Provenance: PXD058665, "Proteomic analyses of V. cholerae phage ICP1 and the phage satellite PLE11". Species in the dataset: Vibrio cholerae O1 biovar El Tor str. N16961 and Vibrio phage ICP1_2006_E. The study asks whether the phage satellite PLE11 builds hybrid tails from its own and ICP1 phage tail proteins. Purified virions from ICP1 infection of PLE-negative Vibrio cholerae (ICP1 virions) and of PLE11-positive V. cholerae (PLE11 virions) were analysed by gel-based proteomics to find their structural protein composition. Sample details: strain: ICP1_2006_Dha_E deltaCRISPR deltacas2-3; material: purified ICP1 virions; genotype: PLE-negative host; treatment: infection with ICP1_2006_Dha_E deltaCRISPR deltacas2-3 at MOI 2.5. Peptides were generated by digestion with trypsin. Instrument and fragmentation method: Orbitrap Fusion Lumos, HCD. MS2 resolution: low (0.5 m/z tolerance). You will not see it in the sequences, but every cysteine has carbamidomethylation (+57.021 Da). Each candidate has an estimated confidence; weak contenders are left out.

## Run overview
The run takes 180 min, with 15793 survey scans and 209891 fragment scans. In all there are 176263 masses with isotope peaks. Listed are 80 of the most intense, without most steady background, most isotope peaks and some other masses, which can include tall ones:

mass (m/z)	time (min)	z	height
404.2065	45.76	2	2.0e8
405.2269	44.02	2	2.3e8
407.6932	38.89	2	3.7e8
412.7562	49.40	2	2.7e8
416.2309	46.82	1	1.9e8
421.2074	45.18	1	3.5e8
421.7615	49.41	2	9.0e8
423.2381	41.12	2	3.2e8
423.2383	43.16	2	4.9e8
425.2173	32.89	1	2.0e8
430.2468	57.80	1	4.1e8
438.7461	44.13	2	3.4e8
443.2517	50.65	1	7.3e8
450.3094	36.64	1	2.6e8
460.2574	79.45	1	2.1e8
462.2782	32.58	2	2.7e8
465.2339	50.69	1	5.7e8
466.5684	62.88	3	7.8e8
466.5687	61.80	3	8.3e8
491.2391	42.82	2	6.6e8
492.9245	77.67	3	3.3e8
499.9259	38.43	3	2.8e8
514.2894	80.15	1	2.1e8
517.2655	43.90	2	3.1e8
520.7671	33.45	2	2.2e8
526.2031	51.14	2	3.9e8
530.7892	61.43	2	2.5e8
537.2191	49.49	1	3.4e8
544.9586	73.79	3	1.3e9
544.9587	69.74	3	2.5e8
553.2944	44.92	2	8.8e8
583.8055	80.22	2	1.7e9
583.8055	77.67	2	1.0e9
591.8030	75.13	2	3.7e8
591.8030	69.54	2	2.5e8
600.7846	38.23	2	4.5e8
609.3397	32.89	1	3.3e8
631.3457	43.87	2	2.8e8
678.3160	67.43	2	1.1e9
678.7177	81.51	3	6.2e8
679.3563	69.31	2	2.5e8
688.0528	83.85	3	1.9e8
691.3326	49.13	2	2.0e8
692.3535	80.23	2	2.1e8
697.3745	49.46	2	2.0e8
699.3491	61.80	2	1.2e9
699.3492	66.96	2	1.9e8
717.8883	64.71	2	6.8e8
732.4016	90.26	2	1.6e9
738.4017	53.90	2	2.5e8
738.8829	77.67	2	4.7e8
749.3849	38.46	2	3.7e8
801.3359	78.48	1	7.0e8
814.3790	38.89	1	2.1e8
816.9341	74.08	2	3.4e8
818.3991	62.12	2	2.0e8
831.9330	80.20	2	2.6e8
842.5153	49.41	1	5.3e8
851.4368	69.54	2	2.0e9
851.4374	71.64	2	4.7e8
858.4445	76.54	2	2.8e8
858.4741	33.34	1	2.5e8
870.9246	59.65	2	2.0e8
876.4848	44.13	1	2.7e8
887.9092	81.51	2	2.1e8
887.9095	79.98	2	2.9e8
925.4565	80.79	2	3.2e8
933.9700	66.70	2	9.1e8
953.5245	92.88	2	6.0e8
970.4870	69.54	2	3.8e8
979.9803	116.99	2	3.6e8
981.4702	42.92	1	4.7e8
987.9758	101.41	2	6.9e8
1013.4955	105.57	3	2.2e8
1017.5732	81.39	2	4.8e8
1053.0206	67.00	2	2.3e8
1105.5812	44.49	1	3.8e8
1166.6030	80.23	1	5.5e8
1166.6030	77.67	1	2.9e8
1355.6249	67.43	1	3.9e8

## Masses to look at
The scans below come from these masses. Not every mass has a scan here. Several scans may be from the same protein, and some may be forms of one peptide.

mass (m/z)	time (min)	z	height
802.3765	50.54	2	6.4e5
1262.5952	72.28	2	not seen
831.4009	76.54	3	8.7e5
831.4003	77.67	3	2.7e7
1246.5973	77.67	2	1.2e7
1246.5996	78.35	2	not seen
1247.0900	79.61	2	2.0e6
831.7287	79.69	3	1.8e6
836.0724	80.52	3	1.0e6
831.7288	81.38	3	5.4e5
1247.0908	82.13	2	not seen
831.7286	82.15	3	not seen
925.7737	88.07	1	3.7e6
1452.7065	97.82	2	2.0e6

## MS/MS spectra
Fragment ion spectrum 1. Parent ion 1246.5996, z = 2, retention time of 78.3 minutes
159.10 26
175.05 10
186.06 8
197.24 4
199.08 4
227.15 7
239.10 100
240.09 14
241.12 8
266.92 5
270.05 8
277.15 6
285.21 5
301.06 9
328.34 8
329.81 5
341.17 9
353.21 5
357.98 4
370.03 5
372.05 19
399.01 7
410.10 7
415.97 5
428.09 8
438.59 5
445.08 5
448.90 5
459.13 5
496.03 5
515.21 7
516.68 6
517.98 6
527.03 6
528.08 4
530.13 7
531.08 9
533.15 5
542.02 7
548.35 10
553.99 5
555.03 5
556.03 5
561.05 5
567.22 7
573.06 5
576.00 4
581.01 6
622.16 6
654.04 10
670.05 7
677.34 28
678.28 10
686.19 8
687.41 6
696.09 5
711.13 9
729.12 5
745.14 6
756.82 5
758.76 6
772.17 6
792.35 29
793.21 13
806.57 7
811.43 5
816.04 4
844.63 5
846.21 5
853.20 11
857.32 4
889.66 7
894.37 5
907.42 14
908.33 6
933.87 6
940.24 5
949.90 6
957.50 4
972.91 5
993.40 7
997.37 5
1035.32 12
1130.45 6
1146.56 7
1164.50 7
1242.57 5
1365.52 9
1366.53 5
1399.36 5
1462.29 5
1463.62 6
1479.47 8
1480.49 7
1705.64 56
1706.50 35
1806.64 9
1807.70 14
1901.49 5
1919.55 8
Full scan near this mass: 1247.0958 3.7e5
What each peak is: {"1705.64": "y14", "1706.50": "y14 13C", "792.35": "y6", "677.34": "y5", "159.10": "immonium W", "372.05": "b3", "907.42": "y7", "793.21": "y6 13C", "1035.32": "y8", "853.20": "y14++", "678.28": "y5 13C", "175.05": "y1", "548.35": "y4", "531.08": "y4-NH3", "1365.52": "y11", "1806.64": "y15", "186.06": "b2", "1479.47": "y12", "686.19": "b6", "270.05": "y2-H2O", "1164.50": "y9", "1480.49": "y12 13C", "1146.56": "y9-H2O", "908.33": "y7 13C", "573.06": "b5", "459.13": "b4", "555.03": "b5-H2O", "1366.53": "y11 13C"}
Proposed peptide: ANWSNITPENSNEKDDEFIIR
Reliability: confident, 99%
Protein: Uncharacterized protein ORF70 (ORF70, F1D192, Vibrio phage ICP1)

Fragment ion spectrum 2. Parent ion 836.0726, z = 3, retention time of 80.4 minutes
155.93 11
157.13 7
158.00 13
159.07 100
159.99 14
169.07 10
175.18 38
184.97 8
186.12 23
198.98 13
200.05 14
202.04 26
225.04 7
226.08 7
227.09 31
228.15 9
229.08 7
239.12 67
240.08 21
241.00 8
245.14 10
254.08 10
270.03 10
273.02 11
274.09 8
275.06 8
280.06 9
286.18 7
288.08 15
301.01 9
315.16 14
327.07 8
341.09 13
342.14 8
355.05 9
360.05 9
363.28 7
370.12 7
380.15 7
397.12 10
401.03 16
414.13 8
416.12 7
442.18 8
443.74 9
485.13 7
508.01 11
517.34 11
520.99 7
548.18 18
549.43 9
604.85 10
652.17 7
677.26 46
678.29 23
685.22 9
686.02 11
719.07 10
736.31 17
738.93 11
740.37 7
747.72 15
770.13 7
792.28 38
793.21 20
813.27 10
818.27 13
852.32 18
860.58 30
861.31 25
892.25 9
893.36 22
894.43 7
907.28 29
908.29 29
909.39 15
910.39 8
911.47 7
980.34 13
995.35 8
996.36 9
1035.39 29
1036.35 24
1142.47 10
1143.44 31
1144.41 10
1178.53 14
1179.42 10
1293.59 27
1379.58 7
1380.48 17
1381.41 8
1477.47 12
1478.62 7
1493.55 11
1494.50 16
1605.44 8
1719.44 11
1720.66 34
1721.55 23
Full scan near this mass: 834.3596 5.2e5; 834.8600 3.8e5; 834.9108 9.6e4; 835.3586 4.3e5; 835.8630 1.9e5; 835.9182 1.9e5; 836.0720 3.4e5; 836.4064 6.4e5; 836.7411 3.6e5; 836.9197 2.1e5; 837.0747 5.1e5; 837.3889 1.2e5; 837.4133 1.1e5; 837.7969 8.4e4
Compared with scan 1, this peptide measures about 14.01 Da heavier. The peaks in common include that scan's y1, y4, y5, y6, y7 and y8. Moved by the same mass, divided by the ion's charge: scan 1's y9 to 1178.53, y11 to 1379.58, y12 to 1493.55, y14++ to 860.58.
What each peak is: {"159.07": "immonium W", "677.26": "y5", "792.28": "y6", "175.18": "y1", "860.58": "y14++", "1035.39": "y8", "907.28": "y7", "1036.35": "y8 13C", "678.29": "y5 13C", "793.21": "y6 13C", "548.18": "y4", "736.31": "b13++", "401.03": "y3", "747.72": "y12++", "288.08": "y2", "1178.53": "y9", "980.34": "b17++", "158.00": "a2 or y1-NH3", "1493.55": "y12", "1179.42": "y9 13C", "270.03": "y2-H2O", "996.36": "b9-NH3", "355.05": "b3-NH3", "995.35": "b9-H2O", "1379.58": "y11", "770.13": "b7-NH3"}
Proposed peptide: ANWSNITPENSNE[+14.0157]KDDEFIIR
Reliability: fairly confident, 85%
Protein: Uncharacterized protein ORF70 (ORF70, F1D192, Vibrio phage ICP1)

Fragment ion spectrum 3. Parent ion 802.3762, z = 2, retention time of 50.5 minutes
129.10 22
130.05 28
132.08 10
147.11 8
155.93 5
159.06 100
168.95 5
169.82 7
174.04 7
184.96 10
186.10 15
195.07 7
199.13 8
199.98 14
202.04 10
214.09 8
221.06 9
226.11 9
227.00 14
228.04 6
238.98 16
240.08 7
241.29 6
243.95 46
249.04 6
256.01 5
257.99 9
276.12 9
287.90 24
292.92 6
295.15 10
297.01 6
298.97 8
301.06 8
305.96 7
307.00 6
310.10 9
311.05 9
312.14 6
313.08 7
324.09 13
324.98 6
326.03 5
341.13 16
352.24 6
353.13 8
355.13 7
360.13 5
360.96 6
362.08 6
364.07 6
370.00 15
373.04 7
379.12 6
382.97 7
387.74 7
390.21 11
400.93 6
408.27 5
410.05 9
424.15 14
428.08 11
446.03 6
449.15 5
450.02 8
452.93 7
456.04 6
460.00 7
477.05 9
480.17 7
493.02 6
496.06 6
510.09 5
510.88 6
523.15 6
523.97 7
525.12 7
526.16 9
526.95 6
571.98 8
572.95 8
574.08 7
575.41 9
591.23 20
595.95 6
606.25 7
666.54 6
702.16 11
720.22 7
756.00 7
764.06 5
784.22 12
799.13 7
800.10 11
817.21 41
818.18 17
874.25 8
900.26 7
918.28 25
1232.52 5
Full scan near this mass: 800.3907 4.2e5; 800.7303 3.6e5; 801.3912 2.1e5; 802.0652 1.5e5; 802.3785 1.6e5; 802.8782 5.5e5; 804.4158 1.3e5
Compared with scan 1, this peptide measures about 888.45 Da lighter. The peaks in common include scan 1's b2. Moved by the same mass: that scan's y8 to 147.11 (y1 here), y9 to 276.12 (y2 here), y11 to 477.05 (y4 here), y12 to 591.23 (y5 here), y14 to 817.21 (y7 here).
What each peak is: {"159.06": "immonium W", "817.21": "y7", "130.05": "y1-NH3", "918.28": "y8", "129.10": "y1-H2O", "591.23": "y5", "818.18": "y7 13C", "186.10": "b2", "390.21": "y3", "477.05": "y4", "276.12": "y2", "147.11": "y1", "355.13": "b3-NH3", "720.22": "y6", "373.04": "y3-NH3", "1232.52": "y11", "168.95": "b2-NH3"}
Proposed peptide: ANWSNITPENSNEK
Reliability: confident, 99%
Protein: Uncharacterized protein ORF70 (ORF70, F1D192, Vibrio phage ICP1)

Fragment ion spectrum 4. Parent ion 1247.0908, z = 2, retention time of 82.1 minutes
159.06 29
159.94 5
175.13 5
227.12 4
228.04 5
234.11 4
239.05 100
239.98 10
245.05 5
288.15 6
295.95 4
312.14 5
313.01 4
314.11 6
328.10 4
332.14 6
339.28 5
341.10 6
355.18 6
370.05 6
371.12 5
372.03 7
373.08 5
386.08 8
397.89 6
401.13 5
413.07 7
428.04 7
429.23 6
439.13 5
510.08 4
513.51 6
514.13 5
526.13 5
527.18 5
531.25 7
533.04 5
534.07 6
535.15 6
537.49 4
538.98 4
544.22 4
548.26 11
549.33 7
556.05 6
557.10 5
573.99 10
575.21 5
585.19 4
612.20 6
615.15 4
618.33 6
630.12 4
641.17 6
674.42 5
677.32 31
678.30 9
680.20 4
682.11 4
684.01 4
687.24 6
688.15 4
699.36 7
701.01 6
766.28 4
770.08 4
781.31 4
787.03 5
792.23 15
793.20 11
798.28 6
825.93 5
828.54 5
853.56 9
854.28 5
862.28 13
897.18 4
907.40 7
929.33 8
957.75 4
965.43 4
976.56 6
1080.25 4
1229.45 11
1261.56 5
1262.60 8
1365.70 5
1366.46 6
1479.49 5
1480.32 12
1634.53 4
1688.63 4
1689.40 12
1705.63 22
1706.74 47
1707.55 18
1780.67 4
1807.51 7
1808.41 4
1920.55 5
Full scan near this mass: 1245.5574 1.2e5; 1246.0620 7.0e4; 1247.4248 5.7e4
Against scan 1, the neutral mass is about 0.98 Da heavier. Shared peaks include scan 1's y4, y5, y6, y7, y11, y12, y14 and y14++.
What each peak is: {"677.32": "y5", "159.06": "immonium W", "1705.63": "y14", "792.23": "y6", "548.26": "y4", "573.99": "b5", "853.56": "y14++", "678.30": "y5 13C", "531.25": "y4-NH3", "907.40": "y7", "556.05": "b5-H2O", "288.15": "y2", "687.24": "b6", "401.13": "y3", "1261.56": "y10-NH3", "175.13": "y1", "1479.49": "y12", "1365.70": "y11", "770.08": "b7-H2O", "1688.63": "y14-NH3"}
Proposed peptide: AN[+0.9840]WSNITPENSNEKDDEFIIR
Reliability: tentative, 55%
Competing matches: ANWSN[+0.9840]ITPENSNEKDDEFIIR [tentative, 40%]
Same sequence; the site is what is uncertain.
Protein: Uncharacterized protein ORF70 (ORF70, F1D192, Vibrio phage ICP1)

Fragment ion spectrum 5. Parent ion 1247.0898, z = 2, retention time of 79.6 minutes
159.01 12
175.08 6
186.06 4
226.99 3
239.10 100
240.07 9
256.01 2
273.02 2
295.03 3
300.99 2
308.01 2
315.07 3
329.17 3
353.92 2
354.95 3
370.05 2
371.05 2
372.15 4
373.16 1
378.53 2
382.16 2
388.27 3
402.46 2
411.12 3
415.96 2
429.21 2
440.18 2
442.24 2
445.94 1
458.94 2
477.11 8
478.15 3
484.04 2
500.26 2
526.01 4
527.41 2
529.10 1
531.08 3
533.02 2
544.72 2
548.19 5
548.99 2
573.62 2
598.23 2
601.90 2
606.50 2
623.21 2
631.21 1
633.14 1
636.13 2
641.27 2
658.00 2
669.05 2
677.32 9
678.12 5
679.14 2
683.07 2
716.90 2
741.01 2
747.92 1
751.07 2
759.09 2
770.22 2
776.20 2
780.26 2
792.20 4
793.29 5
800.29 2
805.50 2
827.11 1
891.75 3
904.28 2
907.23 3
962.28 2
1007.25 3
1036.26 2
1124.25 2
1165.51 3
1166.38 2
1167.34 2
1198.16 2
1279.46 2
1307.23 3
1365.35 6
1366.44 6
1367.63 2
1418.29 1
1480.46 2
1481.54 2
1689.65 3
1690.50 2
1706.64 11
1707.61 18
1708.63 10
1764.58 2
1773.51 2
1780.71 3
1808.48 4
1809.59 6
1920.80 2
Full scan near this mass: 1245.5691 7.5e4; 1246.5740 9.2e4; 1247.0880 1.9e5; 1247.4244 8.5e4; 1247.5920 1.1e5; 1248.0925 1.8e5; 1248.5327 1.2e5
Relative to scan 1, this peptide measures about 0.98 Da heavier. Shared peaks include that scan's b2, b3, y1, y4, y5, y6 and y7.
What each peak is: {"159.01": "immonium W", "1706.64": "y14", "677.32": "y5", "175.08": "y1", "678.12": "y5 13C", "548.19": "y4", "186.06": "b2", "792.20": "y6", "372.15": "b3", "907.23": "y7", "1689.65": "y14-NH3", "531.08": "y4-NH3", "354.95": "b3-NH3", "904.28": "y15++", "1481.54": "y12 13C", "1920.80": "y16", "1279.46": "y10", "1480.46": "y12", "442.24": "b4-NH3", "1690.50": "y14-NH3 13C"}
Proposed peptide: ANWSNITPENSN[+0.9840]EKDDEFIIR
Reliability: tentative, 50%
Competing matches: ANWSNITPEN[+0.9840]SNEKDDEFIIR [doubtful, 25%]
Same sequence; the site is what is uncertain.
Protein: Uncharacterized protein ORF70 (ORF70, F1D192, Vibrio phage ICP1), if the peptide is right

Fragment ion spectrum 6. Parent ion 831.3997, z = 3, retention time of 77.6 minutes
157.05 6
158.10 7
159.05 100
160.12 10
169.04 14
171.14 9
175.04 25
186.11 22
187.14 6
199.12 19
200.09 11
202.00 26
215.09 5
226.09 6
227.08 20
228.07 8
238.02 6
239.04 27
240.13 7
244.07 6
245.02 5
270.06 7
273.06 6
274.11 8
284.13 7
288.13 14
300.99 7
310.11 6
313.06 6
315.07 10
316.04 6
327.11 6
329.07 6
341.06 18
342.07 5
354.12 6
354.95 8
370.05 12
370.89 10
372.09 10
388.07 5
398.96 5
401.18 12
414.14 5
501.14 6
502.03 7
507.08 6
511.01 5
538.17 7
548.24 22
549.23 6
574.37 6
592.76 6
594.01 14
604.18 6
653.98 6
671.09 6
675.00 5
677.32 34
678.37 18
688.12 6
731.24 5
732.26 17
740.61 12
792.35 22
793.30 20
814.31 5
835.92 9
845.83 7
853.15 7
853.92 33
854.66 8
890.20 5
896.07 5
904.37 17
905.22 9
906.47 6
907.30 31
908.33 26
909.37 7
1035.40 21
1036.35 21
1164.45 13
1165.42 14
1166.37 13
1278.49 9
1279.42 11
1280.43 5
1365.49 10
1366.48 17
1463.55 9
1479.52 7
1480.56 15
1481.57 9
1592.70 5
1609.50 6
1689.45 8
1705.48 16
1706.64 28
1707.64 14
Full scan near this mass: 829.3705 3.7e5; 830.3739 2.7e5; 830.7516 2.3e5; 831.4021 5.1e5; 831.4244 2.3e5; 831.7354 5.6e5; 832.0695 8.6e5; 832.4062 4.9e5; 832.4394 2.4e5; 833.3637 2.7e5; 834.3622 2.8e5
The same neutral mass as scan 1, at another charge. Shared peaks include that scan's y4, y5, y6, y7, y8, y9, y11 and y12.
What each peak is: {"159.05": "immonium W", "677.32": "y5", "907.30": "y7", "175.04": "y1", "548.24": "y4", "186.11": "b2", "792.35": "y6", "1035.40": "y8", "678.37": "y5 13C", "904.37": "y15++", "288.13": "y2", "169.04": "b2-NH3", "1164.45": "y9", "401.18": "y3", "740.61": "y12++", "1365.49": "y11", "1278.49": "y10", "1479.52": "y12", "270.06": "y2-H2O", "354.12": "b3-H2O", "549.23": "y4 13C", "157.05": "y1-H2O", "731.24": "y12-H2O++"}
Proposed peptide: ANWSNITPENSNEKDDEFIIR
Reliability: confident, 99%
Protein: Uncharacterized protein ORF70 (ORF70, F1D192, Vibrio phage ICP1)

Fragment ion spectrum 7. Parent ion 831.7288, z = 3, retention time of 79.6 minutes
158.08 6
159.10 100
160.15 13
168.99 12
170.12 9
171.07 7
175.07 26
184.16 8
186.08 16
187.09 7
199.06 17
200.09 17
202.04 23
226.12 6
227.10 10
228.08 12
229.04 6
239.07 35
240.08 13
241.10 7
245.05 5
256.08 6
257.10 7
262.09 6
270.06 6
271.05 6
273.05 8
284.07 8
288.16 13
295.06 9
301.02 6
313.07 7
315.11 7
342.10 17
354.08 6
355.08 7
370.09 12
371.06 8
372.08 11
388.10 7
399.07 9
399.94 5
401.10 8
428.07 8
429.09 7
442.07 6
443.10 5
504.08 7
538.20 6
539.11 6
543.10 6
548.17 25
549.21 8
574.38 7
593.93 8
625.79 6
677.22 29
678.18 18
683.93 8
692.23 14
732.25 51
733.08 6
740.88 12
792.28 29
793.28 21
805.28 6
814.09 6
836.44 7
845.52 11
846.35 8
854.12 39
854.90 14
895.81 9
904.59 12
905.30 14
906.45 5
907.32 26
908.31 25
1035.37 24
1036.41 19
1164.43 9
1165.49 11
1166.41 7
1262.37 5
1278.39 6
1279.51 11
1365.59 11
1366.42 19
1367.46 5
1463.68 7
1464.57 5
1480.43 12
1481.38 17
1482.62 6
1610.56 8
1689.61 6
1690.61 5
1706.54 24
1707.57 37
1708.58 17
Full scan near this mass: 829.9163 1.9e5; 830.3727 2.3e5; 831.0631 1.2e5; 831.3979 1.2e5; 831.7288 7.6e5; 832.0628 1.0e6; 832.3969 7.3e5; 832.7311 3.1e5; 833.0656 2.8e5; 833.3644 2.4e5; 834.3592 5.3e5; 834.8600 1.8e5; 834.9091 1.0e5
Against scan 1, this peptide measures about 0.98 Da heavier. Recurring here: that scan's b3, y1, y4, y5, y6, y7, y8 and y9.
What each peak is: {"159.10": "immonium W", "732.25": "y12-NH3++ or y12-H2O++", "854.12": "y14++", "677.22": "y5", "792.28": "y6", "175.07": "y1", "907.32": "y7", "548.17": "y4", "1706.54": "y14", "1035.37": "y8", "1366.42": "y11", "1036.41": "y8 13C", "186.08": "b2", "288.16": "y2", "1480.43": "y12", "904.59": "y15++", "168.99": "b2-NH3", "740.88": "y12++", "1279.51": "y10", "372.08": "b3", "895.81": "y15-NH3++ or y15-H2O++", "1164.43": "y9", "401.10": "y3", "683.93": "y11++", "549.21": "y4 13C", "355.08": "b3-NH3", "442.07": "b4-NH3", "1689.61": "y14-NH3", "805.28": "y13++", "354.08": "b3-H2O", "271.05": "y2-NH3", "270.06": "y2-H2O", "1367.46": "y11 13C", "1690.61": "y14-NH3 13C"}
Proposed peptide: ANWSNITPENSN[+0.9840]EKDDEFIIR
Reliability: leaning, 75%
Competing matches: ANWSNITPEN[+0.9840]SNEKDDEFIIR [doubtful, 5%]
Same sequence; the site is what is uncertain.
Protein: Uncharacterized protein ORF70 (ORF70, F1D192, Vibrio phage ICP1)

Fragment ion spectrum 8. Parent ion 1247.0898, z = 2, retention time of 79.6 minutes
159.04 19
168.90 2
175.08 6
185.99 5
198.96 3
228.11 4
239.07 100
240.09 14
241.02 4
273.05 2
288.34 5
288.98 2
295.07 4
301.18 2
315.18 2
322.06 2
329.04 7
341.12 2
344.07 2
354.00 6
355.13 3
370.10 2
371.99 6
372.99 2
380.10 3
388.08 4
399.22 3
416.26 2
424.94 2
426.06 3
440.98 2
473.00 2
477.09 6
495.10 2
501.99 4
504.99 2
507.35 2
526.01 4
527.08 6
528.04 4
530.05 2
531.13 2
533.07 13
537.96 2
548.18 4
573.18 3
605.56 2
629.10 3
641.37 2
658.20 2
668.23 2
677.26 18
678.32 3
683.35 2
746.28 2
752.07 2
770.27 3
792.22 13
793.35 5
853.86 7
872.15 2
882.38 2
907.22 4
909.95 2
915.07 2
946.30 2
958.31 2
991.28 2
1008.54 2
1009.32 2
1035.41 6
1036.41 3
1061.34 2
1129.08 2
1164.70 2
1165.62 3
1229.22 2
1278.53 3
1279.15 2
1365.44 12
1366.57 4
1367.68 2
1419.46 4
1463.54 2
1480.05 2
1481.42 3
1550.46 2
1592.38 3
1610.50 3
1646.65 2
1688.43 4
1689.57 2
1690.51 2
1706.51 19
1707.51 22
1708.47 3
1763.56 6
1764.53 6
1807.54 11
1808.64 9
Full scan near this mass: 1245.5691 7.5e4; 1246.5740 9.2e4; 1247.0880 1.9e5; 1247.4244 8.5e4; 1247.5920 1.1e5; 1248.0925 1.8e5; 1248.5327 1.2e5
Relative to scan 1, the neutral mass is about 0.98 Da heavier. Shared peaks include that scan's b5, y1, y4, y5, y6, y7, y8 and y11.
What each peak is: {"1707.51": "y14 13C", "159.04": "immonium W", "1706.51": "y14", "677.26": "y5", "792.22": "y6", "1365.44": "y11", "1807.54": "y15", "1808.64": "y15 13C", "853.86": "y14++", "1035.41": "y8", "371.99": "b3", "175.08": "y1", "354.00": "b3-H2O", "185.99": "b2", "793.35": "y6 13C", "548.18": "y4", "907.22": "y7", "1366.57": "y11 13C", "678.32": "y5 13C", "573.18": "b5", "1036.41": "y8 13C", "770.27": "b7-NH3", "1278.53": "y10", "344.07": "a3", "668.23": "b6-H2O", "168.90": "b2-NH3", "531.13": "y4-NH3", "1463.54": "y12-NH3", "658.20": "a6"}
Proposed peptide: ANWSNITPEN[+0.9840]SNEKDDEFIIR
Reliability: fairly confident, 85%
Competing matches: ANWSNITPENSN[+0.9840]EKDDEFIIR [doubtful, 5%]
Same sequence; the site is what is uncertain.
Protein: Uncharacterized protein ORF70 (ORF70, F1D192, Vibrio phage ICP1)

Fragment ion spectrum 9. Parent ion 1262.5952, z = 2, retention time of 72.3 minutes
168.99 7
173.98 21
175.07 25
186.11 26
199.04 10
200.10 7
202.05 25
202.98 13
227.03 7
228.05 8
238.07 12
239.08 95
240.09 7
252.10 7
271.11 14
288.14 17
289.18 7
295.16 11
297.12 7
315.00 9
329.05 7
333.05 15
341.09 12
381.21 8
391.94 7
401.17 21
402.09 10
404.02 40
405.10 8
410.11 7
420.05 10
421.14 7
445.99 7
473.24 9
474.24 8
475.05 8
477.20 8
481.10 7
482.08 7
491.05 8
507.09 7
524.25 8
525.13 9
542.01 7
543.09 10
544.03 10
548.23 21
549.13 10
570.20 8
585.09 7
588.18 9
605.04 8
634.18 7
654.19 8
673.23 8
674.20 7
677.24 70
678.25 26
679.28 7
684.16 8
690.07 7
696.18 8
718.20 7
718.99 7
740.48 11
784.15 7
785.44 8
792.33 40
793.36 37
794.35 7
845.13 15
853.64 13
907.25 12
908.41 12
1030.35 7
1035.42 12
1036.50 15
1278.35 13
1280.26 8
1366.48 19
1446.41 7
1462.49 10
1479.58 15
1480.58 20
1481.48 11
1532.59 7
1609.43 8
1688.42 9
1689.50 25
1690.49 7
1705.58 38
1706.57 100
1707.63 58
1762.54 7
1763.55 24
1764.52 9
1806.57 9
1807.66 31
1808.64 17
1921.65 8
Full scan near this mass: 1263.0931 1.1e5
Relative to scan 1, this peptide measures about 31.99 Da heavier. Shared peaks include scan 1's y4, y5, y6, y7, y8, y12, y14 and y14++. Shifted by that mass: that scan's b3 to 404.02, b4 to 491.05, b5 to 605.04, b6 to 718.20.
What each peak is: {"677.24": "y5", "792.33": "y6", "404.02": "b3", "1705.58": "y14", "678.25": "y5 13C", "186.11": "b2", "175.07": "y1", "548.23": "y4", "401.17": "y3", "288.14": "y2", "1479.58": "y12", "271.11": "y2-NH3", "853.64": "y14++", "1035.42": "y8", "907.25": "y7", "740.48": "y12++", "1462.49": "y12-NH3", "549.13": "y4 13C", "588.18": "b5-NH3", "605.04": "b5", "491.05": "b4", "405.10": "b3 13C", "168.99": "b2-NH3", "718.20": "b6", "690.07": "a6"}
Proposed peptide: ANW[+31.9898]SNITPENSNEKDDEFIIR
Reliability: fairly confident, 90%
Protein: Uncharacterized protein ORF70 (ORF70, F1D192, Vibrio phage ICP1)

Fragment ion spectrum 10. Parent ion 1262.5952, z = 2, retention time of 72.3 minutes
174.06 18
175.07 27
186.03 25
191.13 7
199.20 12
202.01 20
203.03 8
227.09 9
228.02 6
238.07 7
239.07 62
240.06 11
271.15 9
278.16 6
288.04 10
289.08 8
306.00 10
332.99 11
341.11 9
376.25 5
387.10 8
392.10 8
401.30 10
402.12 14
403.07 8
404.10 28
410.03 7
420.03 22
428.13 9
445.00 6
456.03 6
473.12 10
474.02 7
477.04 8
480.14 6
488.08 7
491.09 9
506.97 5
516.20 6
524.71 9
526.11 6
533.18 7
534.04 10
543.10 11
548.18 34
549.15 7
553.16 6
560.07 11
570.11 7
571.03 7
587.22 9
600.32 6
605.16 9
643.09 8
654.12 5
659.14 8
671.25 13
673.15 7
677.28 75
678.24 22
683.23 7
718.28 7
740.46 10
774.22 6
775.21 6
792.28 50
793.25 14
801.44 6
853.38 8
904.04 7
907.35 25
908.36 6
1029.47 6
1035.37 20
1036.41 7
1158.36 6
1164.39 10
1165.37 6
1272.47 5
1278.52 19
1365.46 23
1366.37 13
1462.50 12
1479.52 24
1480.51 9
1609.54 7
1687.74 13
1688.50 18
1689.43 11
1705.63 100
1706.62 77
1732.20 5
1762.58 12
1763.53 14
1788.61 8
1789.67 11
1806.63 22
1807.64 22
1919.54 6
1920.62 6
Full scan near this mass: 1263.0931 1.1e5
The same precursor as scan 9 and at about the same time. Shared peaks include scan 9's y5, y6, y7, y8, y12, y12++, y14 and y14++.
What each peak is: {"1705.63": "y14", "1706.62": "y14 13C", "677.28": "y5", "792.28": "y6", "548.18": "y4", "404.10": "b3", "175.07": "y1", "907.35": "y7", "186.03": "b2", "1479.52": "y12", "1365.46": "y11", "1807.64": "y15 13C", "1806.63": "y15", "678.24": "y5 13C", "1035.37": "y8", "1278.52": "y10", "793.25": "y6 13C", "1366.37": "y11 13C", "1687.74": "y14-H2O", "1462.50": "y12-NH3", "1789.67": "y15-NH3", "1164.39": "y9", "473.12": "b4-H2O", "288.04": "y2", "740.46": "y12++", "401.30": "y3", "605.16": "b5", "1480.51": "y12 13C", "491.09": "b4", "587.22": "b5-H2O", "1788.61": "y15-H2O", "387.10": "b3-NH3", "853.38": "y14++", "904.04": "y15++", "549.15": "y4 13C", "683.23": "y11++", "1036.41": "y8 13C", "718.28": "b6", "775.21": "y6-NH3", "908.36": "y7 13C", "1165.37": "y9 13C", "774.22": "y6-H2O"}
Proposed peptide: ANW[+31.9898]SNITPENSNEKDDEFIIR
Reliability: fairly confident, 90%
Protein: Uncharacterized protein ORF70 (ORF70, F1D192, Vibrio phage ICP1)

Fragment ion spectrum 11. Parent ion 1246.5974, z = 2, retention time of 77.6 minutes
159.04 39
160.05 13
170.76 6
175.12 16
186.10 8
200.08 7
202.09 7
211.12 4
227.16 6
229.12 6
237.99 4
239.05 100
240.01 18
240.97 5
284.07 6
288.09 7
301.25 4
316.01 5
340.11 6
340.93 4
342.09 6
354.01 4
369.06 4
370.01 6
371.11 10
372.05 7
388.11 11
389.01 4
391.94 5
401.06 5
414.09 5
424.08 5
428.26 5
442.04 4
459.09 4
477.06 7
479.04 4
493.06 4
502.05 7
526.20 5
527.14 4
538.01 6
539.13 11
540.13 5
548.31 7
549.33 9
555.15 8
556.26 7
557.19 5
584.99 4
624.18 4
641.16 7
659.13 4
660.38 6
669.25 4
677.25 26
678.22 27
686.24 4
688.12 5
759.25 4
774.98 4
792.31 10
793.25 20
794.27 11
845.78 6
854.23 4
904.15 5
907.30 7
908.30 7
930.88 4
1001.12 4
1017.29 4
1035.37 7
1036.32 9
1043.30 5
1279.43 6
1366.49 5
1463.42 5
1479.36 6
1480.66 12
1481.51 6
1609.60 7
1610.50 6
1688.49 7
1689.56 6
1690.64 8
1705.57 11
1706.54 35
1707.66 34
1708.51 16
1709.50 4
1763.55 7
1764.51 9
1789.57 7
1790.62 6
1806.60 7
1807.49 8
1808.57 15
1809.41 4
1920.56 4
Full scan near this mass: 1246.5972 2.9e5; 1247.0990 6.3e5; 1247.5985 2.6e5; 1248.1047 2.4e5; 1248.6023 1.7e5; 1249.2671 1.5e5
The same neutral mass as scan 6, at another charge and at about the same time. The peaks in common include that scan's y1, y2, y3, y4, y5, y6, y7 and y8.
What each peak is: {"159.04": "immonium W", "677.25": "y5", "793.25": "b14++", "175.12": "y1", "1705.57": "y14", "792.31": "y6", "1807.49": "y15 13C", "555.15": "b5-H2O", "186.10": "b2", "548.31": "y4", "288.09": "y2", "907.30": "y7", "1806.60": "y15", "1035.37": "y8", "660.38": "y5-NH3", "401.06": "y3", "442.04": "b4-NH3", "459.09": "b4", "686.24": "b6", "354.01": "b3-H2O", "759.25": "a7", "669.25": "b6-NH3"}
Proposed peptide: ANWSNITPENSNEKDDEFIIR
Reliability: confident, 99%
Protein: Uncharacterized protein ORF70 (ORF70, F1D192, Vibrio phage ICP1)

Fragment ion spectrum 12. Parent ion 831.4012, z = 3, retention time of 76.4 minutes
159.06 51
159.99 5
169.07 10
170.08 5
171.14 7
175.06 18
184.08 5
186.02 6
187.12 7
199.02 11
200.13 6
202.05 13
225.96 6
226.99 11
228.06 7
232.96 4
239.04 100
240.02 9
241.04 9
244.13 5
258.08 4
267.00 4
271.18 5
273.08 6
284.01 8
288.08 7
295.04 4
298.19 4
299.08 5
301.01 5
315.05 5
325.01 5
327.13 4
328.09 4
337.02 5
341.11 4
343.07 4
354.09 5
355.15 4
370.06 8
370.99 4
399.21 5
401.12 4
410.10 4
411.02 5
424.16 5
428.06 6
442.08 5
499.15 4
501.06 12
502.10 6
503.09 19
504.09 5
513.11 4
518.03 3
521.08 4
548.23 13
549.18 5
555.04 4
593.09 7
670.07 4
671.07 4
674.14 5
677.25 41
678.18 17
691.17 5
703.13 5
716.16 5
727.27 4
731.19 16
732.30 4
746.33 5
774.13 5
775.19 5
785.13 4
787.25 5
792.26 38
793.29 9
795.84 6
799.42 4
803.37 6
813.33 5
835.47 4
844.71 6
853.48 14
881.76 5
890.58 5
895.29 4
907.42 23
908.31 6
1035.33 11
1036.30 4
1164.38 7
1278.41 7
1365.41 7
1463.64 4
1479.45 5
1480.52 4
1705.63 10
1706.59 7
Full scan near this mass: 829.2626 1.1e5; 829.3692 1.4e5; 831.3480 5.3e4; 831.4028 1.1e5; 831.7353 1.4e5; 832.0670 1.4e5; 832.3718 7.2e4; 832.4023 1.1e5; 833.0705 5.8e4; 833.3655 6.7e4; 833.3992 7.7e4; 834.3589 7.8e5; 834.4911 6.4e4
The same neutral mass as scan 11, in a different charge state. Recurring here: scan 11's y2, y3, y4, y5, y6, y7, y8 and y14.
What each peak is: {"159.06": "immonium W", "677.25": "y5", "792.26": "y6", "907.42": "y7", "175.06": "y1", "678.18": "y5 13C", "731.19": "y12-H2O++", "853.48": "y14++", "548.23": "y4", "1035.33": "y8", "169.07": "b2-NH3", "1705.63": "y14", "288.08": "y2", "1706.59": "y14 13C", "1278.41": "y10", "1365.41": "y11", "1164.38": "y9", "186.02": "b2", "442.08": "b4-NH3", "1479.45": "y12", "549.18": "y4 13C", "787.25": "b7", "354.09": "b3-H2O", "1036.30": "y8 13C", "401.12": "y3", "1480.52": "y12 13C"}
Proposed peptide: ANWSNITPENSNEKDDEFIIR
Reliability: confident, 99%
Protein: Uncharacterized protein ORF70 (ORF70, F1D192, Vibrio phage ICP1)

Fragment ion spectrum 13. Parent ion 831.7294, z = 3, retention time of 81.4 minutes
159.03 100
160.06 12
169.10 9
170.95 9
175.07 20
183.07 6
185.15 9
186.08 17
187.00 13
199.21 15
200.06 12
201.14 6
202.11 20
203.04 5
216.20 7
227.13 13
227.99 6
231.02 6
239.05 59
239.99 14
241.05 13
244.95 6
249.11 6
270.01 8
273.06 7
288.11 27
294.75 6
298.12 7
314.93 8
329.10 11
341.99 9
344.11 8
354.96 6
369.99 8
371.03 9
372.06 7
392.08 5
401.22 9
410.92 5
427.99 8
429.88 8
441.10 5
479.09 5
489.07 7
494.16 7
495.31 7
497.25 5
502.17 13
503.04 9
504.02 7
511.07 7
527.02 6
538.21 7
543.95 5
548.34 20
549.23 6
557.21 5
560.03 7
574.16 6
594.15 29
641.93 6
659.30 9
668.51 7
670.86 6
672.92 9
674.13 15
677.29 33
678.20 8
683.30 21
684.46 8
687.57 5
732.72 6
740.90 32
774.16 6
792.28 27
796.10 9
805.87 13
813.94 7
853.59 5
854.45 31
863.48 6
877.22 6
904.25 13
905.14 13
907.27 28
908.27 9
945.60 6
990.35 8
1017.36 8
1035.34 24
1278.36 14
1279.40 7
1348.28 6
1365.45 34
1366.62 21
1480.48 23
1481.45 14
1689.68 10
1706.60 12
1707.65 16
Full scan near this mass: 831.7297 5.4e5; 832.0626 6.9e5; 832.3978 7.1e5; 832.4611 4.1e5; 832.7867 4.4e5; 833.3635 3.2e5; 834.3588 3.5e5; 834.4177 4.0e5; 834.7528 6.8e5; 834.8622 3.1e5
The same neutral mass as scan 8, in a different charge state, but 2 min later. Shared peaks include that scan's y4, y5, y6, y7, y8, y10, y11 and y14.
What each peak is: {"159.03": "immonium W", "1365.45": "y11", "677.29": "y5", "740.90": "y12++", "907.27": "y7", "792.28": "y6", "288.11": "y2", "1035.34": "y8", "1480.48": "y12", "683.30": "y11++", "1366.62": "y11 13C", "548.34": "y4", "175.07": "y1", "186.08": "b2", "1278.36": "y10", "1481.45": "y12 13C", "904.25": "y15++", "805.87": "y13++", "1706.60": "y14", "908.27": "y7 13C", "659.30": "y5-H2O", "401.22": "y3", "678.20": "y5 13C", "270.01": "y2-H2O", "344.11": "a3", "1017.36": "y8-H2O", "1279.40": "y10 13C", "549.23": "y4 13C", "354.96": "b3-NH3", "441.10": "b4-H2O"}
Proposed peptide: ANWSNITPEN[+0.9840]SNEKDDEFIIR
Reliability: tentative, 60%
Competing matches: ANWSN[+0.9840]ITPENSNEKDDEFIIR [doubtful, 25%]; ANWSNITPENSN[+0.9840]EKDDEFIIR [doubtful, 10%]
Same sequence; the site is what is uncertain.
Protein: Uncharacterized protein ORF70 (ORF70, F1D192, Vibrio phage ICP1)

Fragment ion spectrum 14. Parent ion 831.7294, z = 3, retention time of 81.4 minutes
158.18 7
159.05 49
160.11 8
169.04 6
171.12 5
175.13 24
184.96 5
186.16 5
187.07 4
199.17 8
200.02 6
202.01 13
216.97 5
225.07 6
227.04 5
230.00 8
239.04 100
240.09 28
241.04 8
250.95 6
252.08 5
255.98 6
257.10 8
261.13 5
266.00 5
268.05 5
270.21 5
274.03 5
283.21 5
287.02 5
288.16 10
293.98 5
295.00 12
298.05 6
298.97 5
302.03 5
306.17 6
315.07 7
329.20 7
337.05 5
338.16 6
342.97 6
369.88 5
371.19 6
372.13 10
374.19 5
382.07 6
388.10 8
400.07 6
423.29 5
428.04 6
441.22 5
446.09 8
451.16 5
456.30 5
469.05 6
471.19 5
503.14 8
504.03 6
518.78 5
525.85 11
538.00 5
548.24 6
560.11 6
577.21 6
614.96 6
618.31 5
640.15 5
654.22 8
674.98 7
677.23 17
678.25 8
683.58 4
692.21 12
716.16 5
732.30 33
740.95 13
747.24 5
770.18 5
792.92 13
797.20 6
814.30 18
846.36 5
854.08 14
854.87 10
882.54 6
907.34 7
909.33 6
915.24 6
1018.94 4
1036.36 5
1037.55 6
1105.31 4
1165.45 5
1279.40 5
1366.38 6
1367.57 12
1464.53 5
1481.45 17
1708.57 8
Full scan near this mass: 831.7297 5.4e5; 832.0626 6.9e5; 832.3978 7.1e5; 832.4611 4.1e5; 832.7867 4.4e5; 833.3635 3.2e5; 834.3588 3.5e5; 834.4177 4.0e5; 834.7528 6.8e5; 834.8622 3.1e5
The same neutral mass as scan 8, at another charge, but 2 min later. A modification may sit on another residue here, which would move the fragments between the two sites. Recurring here: that scan's b3, y1, y4, y5, y7 and y14++.
What each peak is: {"159.05": "immonium W", "732.30": "y12-H2O++ or y12-NH3++", "175.13": "y1", "677.23": "y5", "854.08": "y14++", "740.95": "y12++", "288.16": "y2", "372.13": "b3", "678.25": "y5 13C", "907.34": "y7", "169.04": "b2-NH3", "548.24": "y4", "270.21": "y2-H2O", "441.22": "b4-H2O"}
Proposed peptide: ANWSNITPENSN[+0.9840]EKDDEFIIR
Reliability: leaning, 75%
Competing matches: ANWSNITPEN[+0.9840]SNEKDDEFIIR [doubtful, 15%]
Same sequence; the site is what is uncertain.
Protein: Uncharacterized protein ORF70 (ORF70, F1D192, Vibrio phage ICP1)

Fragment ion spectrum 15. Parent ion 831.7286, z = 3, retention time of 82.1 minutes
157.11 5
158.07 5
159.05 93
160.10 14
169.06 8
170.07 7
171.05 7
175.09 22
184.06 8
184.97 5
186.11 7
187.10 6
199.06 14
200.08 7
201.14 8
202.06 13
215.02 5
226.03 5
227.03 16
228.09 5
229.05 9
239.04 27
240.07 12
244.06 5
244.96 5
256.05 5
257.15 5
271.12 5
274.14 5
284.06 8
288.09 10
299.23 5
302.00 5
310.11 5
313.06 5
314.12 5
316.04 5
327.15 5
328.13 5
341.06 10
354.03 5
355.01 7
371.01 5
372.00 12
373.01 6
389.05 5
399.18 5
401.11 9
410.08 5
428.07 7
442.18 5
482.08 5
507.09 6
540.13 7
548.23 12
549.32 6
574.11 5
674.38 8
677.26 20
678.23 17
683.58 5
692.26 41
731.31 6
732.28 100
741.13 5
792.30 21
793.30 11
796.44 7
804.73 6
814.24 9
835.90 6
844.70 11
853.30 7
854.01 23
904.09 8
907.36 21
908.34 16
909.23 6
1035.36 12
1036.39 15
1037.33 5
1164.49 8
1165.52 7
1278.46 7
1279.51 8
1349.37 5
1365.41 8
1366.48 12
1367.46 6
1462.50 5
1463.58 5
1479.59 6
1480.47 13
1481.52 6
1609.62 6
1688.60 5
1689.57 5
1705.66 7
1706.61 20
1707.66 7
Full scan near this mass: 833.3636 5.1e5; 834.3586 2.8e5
The same neutral mass as scan 8, in a different charge state, but 3 min later. A modification may sit on another residue here, which would move the fragments between the two sites. Recurring here: scan 8's y1, y4, y5, y6, y7, y8, y14 and y14++.
What each peak is: {"732.28": "y12-NH3++ or y12-H2O++", "159.05": "immonium W", "854.01": "y14++", "175.09": "y1", "907.36": "y7", "792.30": "y6", "677.26": "y5", "1706.61": "y14", "908.34": "y7 13C", "1480.47": "y12", "1366.48": "y11", "372.00": "b3", "1035.36": "y8", "548.23": "y4", "793.30": "y6 13C", "844.70": "y14-H2O++", "288.09": "y2", "401.11": "y3", "1164.49": "y9", "201.14": "y3++", "1279.51": "y10", "355.01": "b3-NH3", "1165.52": "y9 13C", "1707.66": "y14 13C", "1609.62": "y13", "1367.46": "y11 13C", "549.32": "y4 13C", "1481.52": "y12 13C", "271.12": "y2-NH3", "1462.50": "y12-H2O", "354.03": "b3-H2O", "1688.60": "y14-H2O"}
Proposed peptide: ANWSNITPENSN[+0.9840]EKDDEFIIR
Reliability: tentative, 55%
Competing matches: ANWSNITPEN[+0.9840]SNEKDDEFIIR [doubtful, 20%]; ANWSN[+0.9840]ITPENSNEKDDEFIIR [doubtful, 10%]
Same sequence; the site is what is uncertain.
Protein: Uncharacterized protein ORF70 (ORF70, F1D192, Vibrio phage ICP1)

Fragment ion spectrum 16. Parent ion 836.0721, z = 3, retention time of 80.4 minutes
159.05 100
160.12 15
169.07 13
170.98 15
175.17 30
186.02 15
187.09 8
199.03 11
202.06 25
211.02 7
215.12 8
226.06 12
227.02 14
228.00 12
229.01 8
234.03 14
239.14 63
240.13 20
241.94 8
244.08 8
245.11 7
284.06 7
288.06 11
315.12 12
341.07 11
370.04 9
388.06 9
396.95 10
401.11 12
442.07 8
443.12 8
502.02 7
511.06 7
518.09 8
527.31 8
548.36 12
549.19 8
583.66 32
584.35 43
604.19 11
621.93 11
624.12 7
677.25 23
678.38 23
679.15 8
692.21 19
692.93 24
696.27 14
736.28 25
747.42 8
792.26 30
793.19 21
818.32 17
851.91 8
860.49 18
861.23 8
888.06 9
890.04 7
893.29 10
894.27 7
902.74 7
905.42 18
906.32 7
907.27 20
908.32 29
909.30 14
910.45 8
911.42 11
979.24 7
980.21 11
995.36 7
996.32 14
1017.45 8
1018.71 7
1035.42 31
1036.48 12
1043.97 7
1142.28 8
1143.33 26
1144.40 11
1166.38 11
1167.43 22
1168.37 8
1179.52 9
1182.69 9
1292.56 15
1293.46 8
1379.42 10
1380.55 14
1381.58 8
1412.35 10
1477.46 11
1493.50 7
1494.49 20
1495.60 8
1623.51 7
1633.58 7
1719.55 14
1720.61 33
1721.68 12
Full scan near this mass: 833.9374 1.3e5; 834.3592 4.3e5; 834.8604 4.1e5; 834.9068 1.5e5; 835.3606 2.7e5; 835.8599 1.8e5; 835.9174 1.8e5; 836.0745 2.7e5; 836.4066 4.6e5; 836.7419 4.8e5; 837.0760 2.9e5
Same precursor as scan 2 and at about the same time. Recurring here: that scan's y5, y6, y7, y8, y11, y12, y12++ and y14++.
What each peak is: {"159.05": "immonium W", "1035.42": "y8", "792.26": "y6", "175.17": "y1", "736.28": "b13++", "677.25": "y5", "907.27": "y7", "860.49": "y14++", "186.02": "b2", "1292.56": "y10", "996.32": "b9-NH3", "1719.55": "y14", "548.36": "y4", "1036.48": "y8 13C", "401.11": "y3", "1166.38": "b20++", "288.06": "y2", "980.21": "b17++", "1379.42": "y11", "1017.45": "y8-H2O", "442.07": "b4-NH3", "1293.46": "y10 13C", "747.42": "y12++", "995.36": "b9-H2O", "1493.50": "y12"}
Proposed peptide: ANWSNITPENSNE[+14.0157]KDDEFIIR
Reliability: fairly confident, 85%
Protein: Uncharacterized protein ORF70 (ORF70, F1D192, Vibrio phage ICP1)

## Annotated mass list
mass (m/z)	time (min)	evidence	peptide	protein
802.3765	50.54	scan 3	ANWSNITPENSNEK	ORF70
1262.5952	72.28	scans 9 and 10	ANW[+31.9898]SNITPENSNEKDDEFIIR	ORF70
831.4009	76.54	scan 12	ANWSNITPENSNEKDDEFIIR	ORF70
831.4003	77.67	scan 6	ANWSNITPENSNEKDDEFIIR	ORF70
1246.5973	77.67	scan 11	ANWSNITPENSNEKDDEFIIR	ORF70
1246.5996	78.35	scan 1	ANWSNITPENSNEKDDEFIIR	ORF70
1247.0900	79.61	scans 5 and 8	ANWSNITPEN[+0.9840]SNEKDDEFIIR (site uncertain)	ORF70
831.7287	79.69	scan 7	ANWSNITPENSN[+0.9840]EKDDEFIIR (site uncertain)	ORF70
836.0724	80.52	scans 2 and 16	ANWSNITPENSNE[+14.0157]KDDEFIIR	ORF70
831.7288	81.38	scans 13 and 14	ANWSNITPENSN[+0.9840]EKDDEFIIR (site uncertain)	ORF70
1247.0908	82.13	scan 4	AN[+0.9840]WSNITPENSNEKDDEFIIR (site uncertain)	ORF70
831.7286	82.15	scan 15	ANWSNITPENSN[+0.9840]EKDDEFIIR (site uncertain)	ORF70
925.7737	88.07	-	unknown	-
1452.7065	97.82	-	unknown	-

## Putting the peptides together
- Scans 1, 2, 3, 4, 6, 7, 8, 9, 10, 11, 12, 13, 14, 15 and 16: 2 peptides of Uncharacterized protein ORF70 (ORF70, F1D192, Vibrio phage ICP1). These scans cover residues 2-22 of its 355 residues. Scan 5 may belong here too.